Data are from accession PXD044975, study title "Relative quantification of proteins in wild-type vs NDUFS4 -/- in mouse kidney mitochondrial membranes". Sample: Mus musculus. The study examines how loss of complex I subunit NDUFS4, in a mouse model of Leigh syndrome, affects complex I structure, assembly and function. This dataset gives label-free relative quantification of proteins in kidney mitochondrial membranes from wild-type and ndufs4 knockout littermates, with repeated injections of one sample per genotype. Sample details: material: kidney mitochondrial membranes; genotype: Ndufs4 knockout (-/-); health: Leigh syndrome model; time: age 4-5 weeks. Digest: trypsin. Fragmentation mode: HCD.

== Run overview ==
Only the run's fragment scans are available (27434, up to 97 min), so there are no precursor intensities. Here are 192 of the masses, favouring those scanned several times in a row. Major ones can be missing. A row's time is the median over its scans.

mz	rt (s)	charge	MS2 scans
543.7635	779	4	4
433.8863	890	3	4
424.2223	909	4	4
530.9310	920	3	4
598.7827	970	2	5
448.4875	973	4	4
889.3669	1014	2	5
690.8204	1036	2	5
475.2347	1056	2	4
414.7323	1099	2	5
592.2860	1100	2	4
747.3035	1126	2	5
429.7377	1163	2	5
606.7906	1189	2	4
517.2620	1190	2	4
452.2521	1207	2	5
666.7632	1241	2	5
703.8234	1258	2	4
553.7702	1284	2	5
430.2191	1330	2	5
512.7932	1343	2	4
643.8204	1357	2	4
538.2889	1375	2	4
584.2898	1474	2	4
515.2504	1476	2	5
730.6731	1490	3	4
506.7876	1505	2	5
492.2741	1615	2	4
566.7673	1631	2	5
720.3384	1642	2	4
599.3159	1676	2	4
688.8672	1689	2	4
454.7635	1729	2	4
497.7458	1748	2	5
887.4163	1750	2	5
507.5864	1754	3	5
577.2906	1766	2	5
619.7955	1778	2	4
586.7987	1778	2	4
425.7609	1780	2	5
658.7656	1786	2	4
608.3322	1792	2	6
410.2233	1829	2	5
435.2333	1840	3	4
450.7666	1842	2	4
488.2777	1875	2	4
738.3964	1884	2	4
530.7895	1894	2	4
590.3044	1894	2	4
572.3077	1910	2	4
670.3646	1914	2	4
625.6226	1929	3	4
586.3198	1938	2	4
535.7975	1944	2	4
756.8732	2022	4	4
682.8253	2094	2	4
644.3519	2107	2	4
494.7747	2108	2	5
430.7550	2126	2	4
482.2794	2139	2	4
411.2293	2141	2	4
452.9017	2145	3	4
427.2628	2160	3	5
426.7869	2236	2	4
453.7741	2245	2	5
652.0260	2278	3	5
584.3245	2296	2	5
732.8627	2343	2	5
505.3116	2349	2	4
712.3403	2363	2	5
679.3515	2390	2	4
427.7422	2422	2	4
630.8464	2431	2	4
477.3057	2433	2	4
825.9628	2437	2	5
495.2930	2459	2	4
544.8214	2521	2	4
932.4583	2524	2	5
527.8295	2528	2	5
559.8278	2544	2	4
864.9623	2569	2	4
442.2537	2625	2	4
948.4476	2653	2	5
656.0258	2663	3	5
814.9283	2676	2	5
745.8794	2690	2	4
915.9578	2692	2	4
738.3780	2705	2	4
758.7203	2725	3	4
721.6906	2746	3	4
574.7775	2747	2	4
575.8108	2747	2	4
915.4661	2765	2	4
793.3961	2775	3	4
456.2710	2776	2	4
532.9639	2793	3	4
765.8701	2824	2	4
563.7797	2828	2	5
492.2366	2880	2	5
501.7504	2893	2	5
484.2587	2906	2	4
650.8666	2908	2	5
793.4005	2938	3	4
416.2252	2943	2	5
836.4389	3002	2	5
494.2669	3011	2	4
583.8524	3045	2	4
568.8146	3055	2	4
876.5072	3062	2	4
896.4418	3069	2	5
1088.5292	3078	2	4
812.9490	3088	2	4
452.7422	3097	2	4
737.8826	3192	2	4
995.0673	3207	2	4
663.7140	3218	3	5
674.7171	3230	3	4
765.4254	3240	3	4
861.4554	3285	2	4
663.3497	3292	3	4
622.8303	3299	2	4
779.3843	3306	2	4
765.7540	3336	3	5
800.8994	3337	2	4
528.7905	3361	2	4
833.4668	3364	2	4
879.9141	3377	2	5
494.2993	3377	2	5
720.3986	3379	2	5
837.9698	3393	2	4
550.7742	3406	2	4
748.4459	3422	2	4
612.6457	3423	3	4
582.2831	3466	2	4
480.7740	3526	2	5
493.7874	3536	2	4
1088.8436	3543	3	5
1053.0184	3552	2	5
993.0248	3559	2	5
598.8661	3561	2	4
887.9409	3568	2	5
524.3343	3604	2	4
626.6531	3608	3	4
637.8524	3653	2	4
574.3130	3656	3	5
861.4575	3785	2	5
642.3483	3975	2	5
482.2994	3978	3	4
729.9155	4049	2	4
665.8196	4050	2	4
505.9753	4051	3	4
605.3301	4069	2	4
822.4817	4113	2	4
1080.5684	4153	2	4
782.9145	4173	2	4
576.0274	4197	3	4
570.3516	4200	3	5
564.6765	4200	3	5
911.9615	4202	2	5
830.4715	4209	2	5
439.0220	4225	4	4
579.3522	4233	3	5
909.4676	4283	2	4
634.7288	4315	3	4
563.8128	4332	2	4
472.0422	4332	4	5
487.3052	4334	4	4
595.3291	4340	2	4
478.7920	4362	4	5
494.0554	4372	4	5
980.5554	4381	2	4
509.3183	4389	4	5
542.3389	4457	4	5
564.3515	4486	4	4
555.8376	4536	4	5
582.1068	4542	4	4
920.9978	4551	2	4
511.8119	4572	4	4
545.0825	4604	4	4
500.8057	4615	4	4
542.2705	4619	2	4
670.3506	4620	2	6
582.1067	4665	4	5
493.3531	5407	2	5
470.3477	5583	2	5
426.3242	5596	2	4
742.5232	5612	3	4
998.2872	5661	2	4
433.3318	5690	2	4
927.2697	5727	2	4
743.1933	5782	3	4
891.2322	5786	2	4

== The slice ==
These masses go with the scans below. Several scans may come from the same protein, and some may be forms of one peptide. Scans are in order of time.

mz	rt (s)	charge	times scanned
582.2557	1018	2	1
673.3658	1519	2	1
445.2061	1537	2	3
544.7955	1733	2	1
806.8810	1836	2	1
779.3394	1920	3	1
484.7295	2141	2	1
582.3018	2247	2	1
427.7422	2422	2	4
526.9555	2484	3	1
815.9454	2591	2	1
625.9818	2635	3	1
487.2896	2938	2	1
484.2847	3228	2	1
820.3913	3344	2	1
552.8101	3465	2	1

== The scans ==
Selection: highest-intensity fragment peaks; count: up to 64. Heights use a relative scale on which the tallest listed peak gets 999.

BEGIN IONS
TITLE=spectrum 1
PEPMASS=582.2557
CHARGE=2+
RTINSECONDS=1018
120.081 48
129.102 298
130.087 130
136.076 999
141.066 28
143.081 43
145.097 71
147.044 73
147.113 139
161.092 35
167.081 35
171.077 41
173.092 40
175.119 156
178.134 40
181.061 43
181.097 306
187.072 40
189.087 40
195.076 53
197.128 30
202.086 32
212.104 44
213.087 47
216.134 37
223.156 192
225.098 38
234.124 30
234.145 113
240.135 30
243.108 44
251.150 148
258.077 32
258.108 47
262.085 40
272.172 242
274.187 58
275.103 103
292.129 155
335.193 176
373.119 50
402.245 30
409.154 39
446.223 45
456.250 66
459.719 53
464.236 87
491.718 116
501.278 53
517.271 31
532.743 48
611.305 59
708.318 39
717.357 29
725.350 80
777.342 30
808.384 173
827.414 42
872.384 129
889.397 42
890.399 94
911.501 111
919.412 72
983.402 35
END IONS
Interpreted peaks:
147.113	y1 +K
234.145	y2 +S
335.193	y3 +T
464.236	y4 +E
611.305	y5 +F
725.350	y6 +N
872.384	y7 +M[+15.9949]
292.129	b2 +YQ
129.102	y1-H2O
130.087	y1-NH3
216.134	y2-H2O
446.223	y4-H2O
708.318	y6-NH3
808.384	y7-CH4SO
491.718	y8-H2O^2
275.103	b2-NH3
161.092	internal TS-CO
171.077	internal TS-H2O
189.087	internal TS
262.085	internal M[+15.9949]N
409.154	internal M[+15.9949]NF
120.081	immonium F
136.076	immonium Y
First choice: YQM[+15.9949]NFETSK
Reliability: 99%
Competing matches: none found
Source protein: Non-selective voltage-gated ion channel VDAC1 (Vdac1, Q60932)

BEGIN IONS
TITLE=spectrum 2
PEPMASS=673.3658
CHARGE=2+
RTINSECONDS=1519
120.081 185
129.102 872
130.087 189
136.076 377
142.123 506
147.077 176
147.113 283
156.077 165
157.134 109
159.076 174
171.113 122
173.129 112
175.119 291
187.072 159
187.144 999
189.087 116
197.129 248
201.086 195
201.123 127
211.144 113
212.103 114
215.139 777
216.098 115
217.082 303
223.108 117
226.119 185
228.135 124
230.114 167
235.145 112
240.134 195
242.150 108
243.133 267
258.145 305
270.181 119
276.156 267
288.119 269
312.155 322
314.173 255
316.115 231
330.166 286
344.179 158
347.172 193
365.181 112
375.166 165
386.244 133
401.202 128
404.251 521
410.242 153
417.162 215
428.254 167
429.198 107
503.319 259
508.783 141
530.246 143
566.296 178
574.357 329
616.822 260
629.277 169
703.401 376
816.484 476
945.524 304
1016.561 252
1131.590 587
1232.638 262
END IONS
Interpreted peaks:
147.113	y1 +K
276.156	y2 +E
404.251	y3 +K
503.319	y4 +V
574.357	y5 +A
703.401	y6 +E
816.484	y7 +L
945.524	y8 +E
1016.561	y9 +A
508.783	y9^2
1131.590	y10 +D
566.296	y10^2
1232.638	y11 +T
616.822	y11^2
215.139	b2 +IT
330.166	b3 +D
401.202	b4 +A
530.246	b5 +E
129.102	y1-H2O
130.087	y1-NH3
258.145	y2-H2O
386.244	y3-H2O
197.129	b2-H2O
312.155	b3-H2O
187.144	a2
159.076	internal DA-CO
171.113	internal AV
187.072	internal DA
189.087	internal TD-CO
201.086	internal AE
217.082	internal TD
243.133	internal EL
288.119	internal TDA
314.173	internal AEL
316.115	internal DAE
417.162	internal TDAE
429.198	internal DAEL
First choice: ITDAELEAVKEK
Reliability: 99%
Competing matches: none found
Source protein: Solute carrier family 12 member 1 (Slc12a1, P55014)

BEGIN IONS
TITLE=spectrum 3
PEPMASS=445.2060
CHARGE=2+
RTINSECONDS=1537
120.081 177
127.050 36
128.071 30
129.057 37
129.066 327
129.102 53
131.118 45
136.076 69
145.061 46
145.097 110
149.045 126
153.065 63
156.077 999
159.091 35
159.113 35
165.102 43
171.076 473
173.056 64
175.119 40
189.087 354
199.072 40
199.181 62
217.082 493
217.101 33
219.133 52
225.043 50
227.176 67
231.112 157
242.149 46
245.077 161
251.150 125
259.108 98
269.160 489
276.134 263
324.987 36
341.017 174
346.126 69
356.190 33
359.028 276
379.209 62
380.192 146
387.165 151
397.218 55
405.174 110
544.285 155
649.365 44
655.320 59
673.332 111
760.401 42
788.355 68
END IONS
Interpreted peaks:
156.077	y1 +H
269.160	y2 +L
397.218	y3 +Q
544.285	y4 +F
673.332	y5 +E
788.355	y6 +D
217.082	b2 +TD
346.126	b3 +E
251.150	y2-H2O
379.209	y3-H2O
380.192	y3-NH3
655.320	y5-H2O
199.072	b2-H2O
189.087	a2
242.149	internal QL
245.077	internal DE
276.134	internal FQ
387.165	internal EFQ-H2O
405.174	internal EFQ
120.081	immonium F
First choice: TDEFQLH
Reliability: 99%
Competing matches: none found
Source protein: Non-selective voltage-gated ion channel VDAC1 (Vdac1, Q60932)

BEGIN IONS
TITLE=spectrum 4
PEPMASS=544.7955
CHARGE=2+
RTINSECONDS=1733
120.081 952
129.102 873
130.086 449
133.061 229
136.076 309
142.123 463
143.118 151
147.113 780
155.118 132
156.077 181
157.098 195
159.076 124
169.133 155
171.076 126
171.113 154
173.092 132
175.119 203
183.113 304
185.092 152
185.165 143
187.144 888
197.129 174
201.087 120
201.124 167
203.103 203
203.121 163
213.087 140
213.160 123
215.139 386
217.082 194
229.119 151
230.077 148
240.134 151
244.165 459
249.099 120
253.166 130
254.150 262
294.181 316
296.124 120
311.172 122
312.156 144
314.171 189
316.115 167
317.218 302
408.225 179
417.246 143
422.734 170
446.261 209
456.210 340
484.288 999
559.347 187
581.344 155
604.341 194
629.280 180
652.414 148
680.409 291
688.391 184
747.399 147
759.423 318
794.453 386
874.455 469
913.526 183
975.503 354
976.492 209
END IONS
Against scan 2, the neutral mass is about 257.14 Da lighter. Shared peaks include that scan's b2 and y1. Moved by the same mass: scan 2's y5 to 317.218 (y3 here), y6 to 446.261 (y4 here), y7 to 559.347 (y5 here), y8 to 688.391 (y6 here), y9 to 759.423 (y7 here).
Interpreted peaks:
147.113	y1 +K
317.218	y3 +AV
446.261	y4 +E
559.347	y5 +L
688.391	y6 +E
759.423	y7 +A
874.455	y8 +D
975.503	y9 +T
215.139	b2 +IT
129.102	y1-H2O
130.086	y1-NH3
197.129	b2-H2O
312.156	b3-H2O
187.144	a2
314.171	internal AEL
316.115	internal DAE
First choice: ITDAELEAVK
Reliability: 99%
Competing matches: none found
Source protein: Solute carrier family 12 member 1 (Slc12a1, P55014)
Probable co-eluting peptide: LRVDPVNFK, charge 2, m/z 544.32; its peaks: y2 294.181, y3 408.225, b4 484.288, b5 581.344, y5 604.341, b6 680.409, b7 794.453

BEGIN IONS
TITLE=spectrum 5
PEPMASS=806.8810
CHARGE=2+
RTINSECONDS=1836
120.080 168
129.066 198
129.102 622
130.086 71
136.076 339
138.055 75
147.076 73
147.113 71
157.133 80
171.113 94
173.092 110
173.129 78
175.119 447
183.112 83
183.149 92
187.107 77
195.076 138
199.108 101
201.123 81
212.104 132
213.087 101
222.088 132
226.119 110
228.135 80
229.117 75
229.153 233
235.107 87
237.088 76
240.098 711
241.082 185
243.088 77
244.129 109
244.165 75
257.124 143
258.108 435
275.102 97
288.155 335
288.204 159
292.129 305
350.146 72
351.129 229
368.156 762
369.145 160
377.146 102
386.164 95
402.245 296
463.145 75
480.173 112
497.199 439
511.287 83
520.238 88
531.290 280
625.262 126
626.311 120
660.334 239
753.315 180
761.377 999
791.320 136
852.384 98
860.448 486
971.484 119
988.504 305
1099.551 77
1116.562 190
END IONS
Interpreted peaks:
175.119	y1 +R
288.204	y2 +L
402.245	y3 +N
531.290	y4 +E
660.334	y5 +E
761.377	y6 +T
860.448	y7 +V
988.504	y8 +Q
1116.562	y9 +Q
240.098	b2 +[-17.0265]-QQ
368.156	b3 +Q
497.199	b4 +E
625.262	b5 +Q
753.315	b6 +Q
852.384	b7 +V
971.484	y8-NH3
222.088	b2-H2O
350.146	b3-H2O
351.129	b3-NH3
480.173	b4-NH3
212.104	a2
173.129	internal VT-CO
183.112	internal VT-H2O
201.123	internal VT
228.135	internal QV
257.124	internal QQ
258.108	internal QE
386.164	internal QQE
First choice: [-17.0265]-QQQEQQVTEENLR
Reliability: 99%
Competing matches: none found
Source protein: Plasmalemma vesicle-associated protein (Plvap, Q91VC4)

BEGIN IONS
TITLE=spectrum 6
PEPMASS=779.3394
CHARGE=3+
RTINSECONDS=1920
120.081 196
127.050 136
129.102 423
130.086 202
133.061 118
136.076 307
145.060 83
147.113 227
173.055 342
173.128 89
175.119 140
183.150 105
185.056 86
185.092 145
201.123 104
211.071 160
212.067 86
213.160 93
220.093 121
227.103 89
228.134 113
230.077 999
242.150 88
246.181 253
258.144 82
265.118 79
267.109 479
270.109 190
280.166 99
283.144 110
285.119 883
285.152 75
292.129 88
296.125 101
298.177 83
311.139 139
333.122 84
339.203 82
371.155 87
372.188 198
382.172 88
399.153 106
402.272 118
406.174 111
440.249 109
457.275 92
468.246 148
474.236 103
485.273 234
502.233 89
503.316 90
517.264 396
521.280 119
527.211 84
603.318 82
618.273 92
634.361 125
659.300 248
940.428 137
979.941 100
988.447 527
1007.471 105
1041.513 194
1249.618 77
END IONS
Interpreted peaks:
147.113	y1 +K
246.181	y2 +V
173.128	y3^2 +V
402.272	y4 +G
503.316	y5 +T
634.361	y6 +M
1007.471	y9 +EED
1249.618	y11 +NK
988.447	y18^2
173.055	b2 +GD
230.077	b3 +G
129.102	y1-H2O
130.086	y1-NH3
979.941	y18-NH3^2
212.067	b3-H2O
145.060	a2
258.144	internal TGV
270.109	internal PGD
372.188	internal ENK
399.153	internal PGDE
527.211	internal PGDEQ
First choice: GDGMPGDEQAENKEEDMTGVVK
Reliability: 99%
Competing matches: none found
Source protein: Solute carrier family 12 member 1 (Slc12a1, P55014)

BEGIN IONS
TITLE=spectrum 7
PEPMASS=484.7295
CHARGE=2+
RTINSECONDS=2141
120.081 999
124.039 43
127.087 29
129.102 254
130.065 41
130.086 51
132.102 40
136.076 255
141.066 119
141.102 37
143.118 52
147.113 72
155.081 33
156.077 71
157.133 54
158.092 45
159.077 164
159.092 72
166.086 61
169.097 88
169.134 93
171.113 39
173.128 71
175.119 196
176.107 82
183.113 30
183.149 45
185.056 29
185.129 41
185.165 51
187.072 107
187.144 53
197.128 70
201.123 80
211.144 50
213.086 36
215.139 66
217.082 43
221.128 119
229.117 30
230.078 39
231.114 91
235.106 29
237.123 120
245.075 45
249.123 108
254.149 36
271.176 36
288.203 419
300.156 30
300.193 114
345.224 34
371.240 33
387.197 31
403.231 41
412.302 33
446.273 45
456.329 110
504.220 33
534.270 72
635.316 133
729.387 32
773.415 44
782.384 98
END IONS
Interpreted peaks:
175.119	y1 +R
288.203	y2 +L
403.231	y3 +D
534.270	y4 +M
635.316	y5 +T
782.384	y6 +F
187.072	b2 +GE
158.092	y1-NH3
271.176	y2-NH3
159.077	a2
201.123	internal DL-CO
221.128	internal FT-CO
229.117	internal DL
231.114	internal FT-H2O
249.123	internal FT
120.081	immonium F
First choice: GEFTMDLR
Reliability: 99%
Competing matches: none found
Source protein: Profilin-1 (Pfn1, P62962)

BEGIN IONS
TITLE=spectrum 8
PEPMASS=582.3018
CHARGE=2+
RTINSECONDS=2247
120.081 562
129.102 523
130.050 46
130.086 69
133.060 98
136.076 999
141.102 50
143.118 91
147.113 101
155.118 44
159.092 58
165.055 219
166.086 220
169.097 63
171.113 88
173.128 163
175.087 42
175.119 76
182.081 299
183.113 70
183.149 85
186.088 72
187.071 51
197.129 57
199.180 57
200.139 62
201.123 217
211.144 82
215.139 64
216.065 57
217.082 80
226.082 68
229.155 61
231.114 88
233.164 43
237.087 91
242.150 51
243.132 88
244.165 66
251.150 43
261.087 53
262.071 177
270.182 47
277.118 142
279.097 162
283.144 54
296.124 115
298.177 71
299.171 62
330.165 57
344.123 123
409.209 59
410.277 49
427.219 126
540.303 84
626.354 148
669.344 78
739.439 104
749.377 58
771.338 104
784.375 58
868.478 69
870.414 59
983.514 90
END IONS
Interpreted peaks:
182.081	y1 +Y
296.124	y2 +N
200.139	b2 +KA
410.277	b4 +PL
626.354	b6 +SE
739.439	b7 +L
868.478	b8 +E
279.097	y2-NH3
183.113	b2-NH3
298.177	internal PLS
330.165	internal LSE
427.219	internal PLSE
540.303	internal PLSEL
669.344	internal PLSELE
136.076	immonium Y
First choice: KAPLSELENY
Reliability: 99%
Competing matches: none found
Source protein: Solute carrier family 12 member 1 (Slc12a1, P55014)

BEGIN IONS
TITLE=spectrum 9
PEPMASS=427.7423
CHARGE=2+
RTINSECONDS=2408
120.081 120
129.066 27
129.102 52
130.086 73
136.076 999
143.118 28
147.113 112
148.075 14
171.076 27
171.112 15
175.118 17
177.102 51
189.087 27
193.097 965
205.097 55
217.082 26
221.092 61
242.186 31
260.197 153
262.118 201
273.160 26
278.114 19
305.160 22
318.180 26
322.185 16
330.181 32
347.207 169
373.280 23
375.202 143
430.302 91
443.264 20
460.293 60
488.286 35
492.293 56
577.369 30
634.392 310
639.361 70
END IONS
Interpreted peaks:
147.113	y1 +K
260.197	y2 +I
373.280	y3 +L
430.302	y4 +G
577.369	y5 +F
634.392	y6 +G
221.092	b2 +GY
278.114	b3 +G
129.102	y1-H2O
130.086	y1-NH3
242.186	y2-H2O
193.097	a2
143.118	internal GL-CO
171.112	internal GL
177.102	internal GF-CO
205.097	internal GF
262.118	internal GFG
318.180	internal FGL
375.202	internal GFGL
120.081	immonium F
136.076	immonium Y
First choice: GYGFGLIK
Reliability: 99%
Competing matches: none found
Source protein: Non-selective voltage-gated ion channel VDAC1 (Vdac1, Q60932)

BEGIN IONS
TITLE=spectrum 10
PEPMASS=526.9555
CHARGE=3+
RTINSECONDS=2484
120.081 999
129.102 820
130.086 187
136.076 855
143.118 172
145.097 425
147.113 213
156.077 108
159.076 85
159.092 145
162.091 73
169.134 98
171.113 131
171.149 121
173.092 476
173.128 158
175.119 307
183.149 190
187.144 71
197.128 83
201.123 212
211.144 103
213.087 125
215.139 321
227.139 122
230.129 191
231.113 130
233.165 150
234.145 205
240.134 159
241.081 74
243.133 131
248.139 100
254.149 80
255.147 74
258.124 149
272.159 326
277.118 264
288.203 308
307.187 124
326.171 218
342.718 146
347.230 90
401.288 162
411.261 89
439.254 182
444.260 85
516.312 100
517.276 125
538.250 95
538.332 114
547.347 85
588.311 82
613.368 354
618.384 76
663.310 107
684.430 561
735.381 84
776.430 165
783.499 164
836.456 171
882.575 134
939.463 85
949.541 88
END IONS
Interpreted peaks:
147.113	y1 +K
234.145	y2 +S
347.230	y3 +L
547.347	y5 +SL
618.384	y6 +A
836.456	y8 +SM
949.541	y9 +I
243.133	b2 +IE
129.102	y1-H2O
130.086	y1-NH3
215.139	a2
First choice: IEEEKISMASLLSK selected as M+1
Reliability: 90%
Competing matches: none found
Source protein: Solute carrier family 12 member 1 (Slc12a1, P55014)

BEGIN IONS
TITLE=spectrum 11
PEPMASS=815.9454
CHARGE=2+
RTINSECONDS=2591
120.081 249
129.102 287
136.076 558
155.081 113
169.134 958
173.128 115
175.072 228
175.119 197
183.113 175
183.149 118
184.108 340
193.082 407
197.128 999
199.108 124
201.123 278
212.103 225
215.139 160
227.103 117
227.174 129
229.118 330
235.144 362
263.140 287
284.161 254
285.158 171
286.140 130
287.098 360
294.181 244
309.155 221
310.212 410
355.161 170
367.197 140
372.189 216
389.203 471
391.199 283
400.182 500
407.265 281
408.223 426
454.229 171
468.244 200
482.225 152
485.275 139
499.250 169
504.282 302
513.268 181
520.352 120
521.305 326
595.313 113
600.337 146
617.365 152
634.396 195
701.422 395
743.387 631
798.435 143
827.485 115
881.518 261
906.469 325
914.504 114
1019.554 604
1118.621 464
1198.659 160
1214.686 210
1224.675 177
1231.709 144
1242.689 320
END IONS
Interpreted peaks:
193.082	y2 +SS
389.203	y4 +PV
906.469	y8
1019.554	y9 +I
1118.621	y10 +V
1231.709	y11 +L
229.118	b2 +ID
286.140	b3 +G
400.182	b4 +N
513.268	b5 +L
881.518	b8 +VIR
1242.689	b11 +PYT
175.072	y2-H2O
1214.686	y11-NH3
595.313	b6-NH3
1224.675	b11-H2O
201.123	a2
372.189	a4
485.275	a5
284.161	internal PVS
285.158	internal GNL
287.098	internal DGN
136.076	immonium Y
First choice: IDGNLVIRPYTPVSS
Reliability: 99%
Competing matches: none found
Source protein: NADH-cytochrome b5 reductase 3 (Cyb5r3, Q9DCN2)

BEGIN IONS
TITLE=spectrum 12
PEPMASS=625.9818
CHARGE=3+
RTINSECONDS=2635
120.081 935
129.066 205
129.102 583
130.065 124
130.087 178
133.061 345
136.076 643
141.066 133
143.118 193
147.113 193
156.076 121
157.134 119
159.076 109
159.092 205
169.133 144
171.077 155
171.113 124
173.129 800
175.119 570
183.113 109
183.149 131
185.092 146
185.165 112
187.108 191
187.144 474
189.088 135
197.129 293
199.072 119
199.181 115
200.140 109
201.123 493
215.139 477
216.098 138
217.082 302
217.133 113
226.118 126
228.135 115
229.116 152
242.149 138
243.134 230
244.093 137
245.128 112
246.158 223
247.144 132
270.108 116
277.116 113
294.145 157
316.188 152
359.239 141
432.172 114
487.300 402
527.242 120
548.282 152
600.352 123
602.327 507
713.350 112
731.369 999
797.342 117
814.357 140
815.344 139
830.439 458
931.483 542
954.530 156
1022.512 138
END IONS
Interpreted peaks:
175.119	y1 +R
246.158	y2 +A
359.239	y3 +L
487.300	y4 +Q
602.327	y5 +D
731.369	y6 +E
830.439	y7 +V
931.483	y8 +T
217.082	b2 +TD
432.172	b4 +NT
713.350	y6-H2O
199.072	b2-H2O
527.242	b5-H2O
814.357	b8-H2O
815.344	b8-NH3
189.088	a2
First choice: TDNTLGTEITVEDQLAR
Reliability: 99%
Competing matches: none found
Source protein: Non-selective voltage-gated ion channel VDAC1 (Vdac1, Q60932)

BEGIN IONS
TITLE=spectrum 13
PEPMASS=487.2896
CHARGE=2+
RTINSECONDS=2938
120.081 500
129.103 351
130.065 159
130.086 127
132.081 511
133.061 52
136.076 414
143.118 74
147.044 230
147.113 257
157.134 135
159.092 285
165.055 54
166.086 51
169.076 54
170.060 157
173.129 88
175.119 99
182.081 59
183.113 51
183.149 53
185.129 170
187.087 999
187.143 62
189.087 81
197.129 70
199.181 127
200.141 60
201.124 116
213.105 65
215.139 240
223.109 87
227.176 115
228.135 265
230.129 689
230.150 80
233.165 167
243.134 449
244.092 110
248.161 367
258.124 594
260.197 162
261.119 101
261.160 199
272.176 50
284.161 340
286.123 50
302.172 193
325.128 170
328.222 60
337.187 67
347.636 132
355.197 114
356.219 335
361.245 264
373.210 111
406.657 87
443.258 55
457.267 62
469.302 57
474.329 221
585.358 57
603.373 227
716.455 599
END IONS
Interpreted peaks:
147.113	y1 +K
248.161	y2 +T
361.245	y3 +L
474.329	y4 +I
603.373	y5 +E
716.455	y6 +L
258.124	b2 +AW
129.103	y1-H2O
130.086	y1-NH3
230.150	y2-H2O
585.358	y5-H2O
443.258	y7-NH3^2
230.129	a2
328.222	internal ILT
356.219	internal LEI
457.267	internal EILT
469.302	internal LEIL
159.092	immonium W
First choice: AWLEILTK
Reliability: 99%
Competing matches: none found
Source protein: Solute carrier family 12 member 1 (Slc12a1, P55014)

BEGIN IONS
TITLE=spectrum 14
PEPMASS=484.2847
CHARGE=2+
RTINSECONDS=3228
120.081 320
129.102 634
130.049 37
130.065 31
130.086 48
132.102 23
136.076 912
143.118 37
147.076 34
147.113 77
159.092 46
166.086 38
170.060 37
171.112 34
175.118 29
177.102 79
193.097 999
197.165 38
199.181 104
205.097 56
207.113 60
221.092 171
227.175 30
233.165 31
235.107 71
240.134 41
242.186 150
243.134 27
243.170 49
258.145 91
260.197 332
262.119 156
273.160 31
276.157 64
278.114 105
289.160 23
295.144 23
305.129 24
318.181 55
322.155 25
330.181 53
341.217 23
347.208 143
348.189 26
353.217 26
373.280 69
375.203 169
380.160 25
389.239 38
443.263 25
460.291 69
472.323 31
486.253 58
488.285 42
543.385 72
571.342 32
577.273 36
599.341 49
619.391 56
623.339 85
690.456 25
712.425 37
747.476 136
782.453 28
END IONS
Compared with scan 9, this peptide measures about 113.08 Da heavier. The peaks in common include that scan's b2 and b3. Shifted by that mass: that scan's y1 to 260.197 (y2 here), y2 to 373.280 (y3 here), y4 to 543.385 (y5 here), y5 to 690.456 (y6 here), y6 to 747.476 (y7 here).
Interpreted peaks:
132.102	y1 +L
260.197	y2 +K
373.280	y3 +I
543.385	y5 +GL
690.456	y6 +F
747.476	y7 +G
221.092	b2 +GY
278.114	b3 +G
242.186	y2-H2O
243.170	y2-NH3
577.273	b6-H2O
193.097	a2
143.118	internal GL-CO
171.112	internal GL
177.102	internal GF-CO
199.181	internal LI-CO
205.097	internal GF
227.175	internal LI
262.119	internal GFG
318.181	internal FGL
375.203	internal GFGL
120.081	immonium F
136.076	immonium Y
First choice: GYGFGLIKL
Reliability: 99%
Competing matches: none found
Source protein: Non-selective voltage-gated ion channel VDAC1 (Vdac1, Q60932)

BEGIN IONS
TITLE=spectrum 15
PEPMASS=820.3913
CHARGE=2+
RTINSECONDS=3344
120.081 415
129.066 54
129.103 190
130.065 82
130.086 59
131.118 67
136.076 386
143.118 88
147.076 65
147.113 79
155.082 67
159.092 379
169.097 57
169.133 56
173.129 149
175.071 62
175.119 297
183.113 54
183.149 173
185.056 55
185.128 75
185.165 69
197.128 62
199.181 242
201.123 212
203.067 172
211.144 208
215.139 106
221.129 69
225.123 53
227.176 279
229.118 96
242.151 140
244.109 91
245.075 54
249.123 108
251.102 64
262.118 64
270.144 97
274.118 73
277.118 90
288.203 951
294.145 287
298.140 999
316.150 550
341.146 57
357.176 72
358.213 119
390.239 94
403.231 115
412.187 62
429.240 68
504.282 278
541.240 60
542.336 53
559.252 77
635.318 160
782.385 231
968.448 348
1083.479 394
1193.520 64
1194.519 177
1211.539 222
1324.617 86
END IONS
Relative to scan 7, the neutral mass is about 671.32 Da heavier. Recurring here: that scan's y1, y2, y3, y5 and y6.
Interpreted peaks:
175.119	y1 +R
288.203	y2 +L
403.231	y3 +D
635.318	y5 +TM
782.385	y6 +F
968.448	y8 +GE
1083.479	y9 +D
1211.539	y10 +Q
1324.617	y11 +L
203.067	b2 +DS
316.150	b3 +L
429.240	b4 +L
1193.520	y10-H2O
1194.519	y10-NH3
185.056	b2-H2O
298.140	b3-H2O
175.071	a2
173.129	internal SL-CO
183.113	internal SL-H2O
199.181	internal LL-CO
201.123	internal SL
221.129	internal FT-CO
227.176	internal LL
229.118	internal DL
242.151	internal LQ
249.123	internal FT
277.118	internal EF
357.176	internal LQD
120.081	immonium F
First choice: DSLLQDGEFTMDLR
Reliability: 90%
Competing matches: none found
Source protein: Profilin-1 (Pfn1, P62962)

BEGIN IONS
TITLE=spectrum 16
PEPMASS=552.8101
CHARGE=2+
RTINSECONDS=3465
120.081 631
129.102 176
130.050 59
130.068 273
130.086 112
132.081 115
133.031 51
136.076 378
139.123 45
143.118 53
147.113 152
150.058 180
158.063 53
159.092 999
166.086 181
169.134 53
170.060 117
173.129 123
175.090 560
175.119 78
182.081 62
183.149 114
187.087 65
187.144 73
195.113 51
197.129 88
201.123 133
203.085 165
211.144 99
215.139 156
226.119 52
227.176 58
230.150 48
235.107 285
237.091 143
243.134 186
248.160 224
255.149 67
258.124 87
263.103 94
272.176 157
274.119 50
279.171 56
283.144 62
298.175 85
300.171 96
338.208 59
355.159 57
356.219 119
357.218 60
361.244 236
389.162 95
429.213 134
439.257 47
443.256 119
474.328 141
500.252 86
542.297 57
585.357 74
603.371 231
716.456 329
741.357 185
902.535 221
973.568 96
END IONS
Relative to scan 13, this peptide measures about 131.04 Da heavier. The peaks in common include that scan's y1, y2, y3, y4, y5 and y6. Moved by the same mass: scan 13's b2 to 389.162 (b3 here).
Interpreted peaks:
147.113	y1 +K
248.160	y2 +T
361.244	y3 +L
474.328	y4 +I
603.371	y5 +E
716.456	y6 +L
902.535	y7 +W
973.568	y8 +A
203.085	b2 +MA
389.162	b3 +W
129.102	y1-H2O
130.086	y1-NH3
230.150	y2-H2O
585.357	y5-H2O
443.256	y7-NH3^2
175.090	a2
187.144	internal LT-CO
197.129	internal LT-H2O
215.139	internal LT
227.176	internal IL
243.134	internal LE
258.124	internal AW
272.176	internal WL-CO
300.171	internal WL
338.208	internal LEI-H2O
356.219	internal LEI
429.213	internal WLE
500.252	internal AWLE
542.297	internal WLEI
159.092	immonium W
First choice: MAWLEILTK
Reliability: 99%
Competing matches: none found
Source protein: Solute carrier family 12 member 1 (Slc12a1, P55014)

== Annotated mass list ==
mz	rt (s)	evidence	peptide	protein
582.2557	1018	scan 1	YQM[+15.9949]NFETSK	Vdac1
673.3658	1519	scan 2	ITDAELEAVKEK	Slc12a1
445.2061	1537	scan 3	TDEFQLH	Vdac1
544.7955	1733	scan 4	ITDAELEAVK	Slc12a1
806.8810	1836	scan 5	[-17.0265]-QQQEQQVTEENLR	Plvap
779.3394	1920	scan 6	GDGMPGDEQAENKEEDMTGVVK	Slc12a1
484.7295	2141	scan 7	GEFTMDLR	Pfn1
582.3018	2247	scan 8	KAPLSELENY	Slc12a1
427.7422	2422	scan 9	GYGFGLIK	Vdac1
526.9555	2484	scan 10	IEEEKISMASLLSK selected as M+1	Slc12a1
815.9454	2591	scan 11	IDGNLVIRPYTPVSS	Cyb5r3
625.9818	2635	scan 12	TDNTLGTEITVEDQLAR	Vdac1
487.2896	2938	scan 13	AWLEILTK	Slc12a1
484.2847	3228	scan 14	GYGFGLIKL	Vdac1
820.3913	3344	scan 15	DSLLQDGEFTMDLR	Pfn1
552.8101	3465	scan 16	MAWLEILTK	Slc12a1

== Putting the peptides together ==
- Scans 1, 3, 9, 12 and 14: 5 peptides of Non-selective voltage-gated ion channel VDAC1 (Vdac1, Q60932). These scans cover residues 34-42, 90-106, 166-174 and 188-194 of its 296 residues.
- Scans 2, 4, 6, 8, 10, 13 and 16: 7 peptides of Solute carrier family 12 member 1 (Slc12a1, P55014). These scans cover residues 151-172, 783-792, 948-961, 1017-1028 and 1067-1075 of its 1095 residues.
- Scans 7 and 15: 2 peptides of Profilin-1 (Pfn1, P62962). These scans cover residues 76-89 of its 140 residues.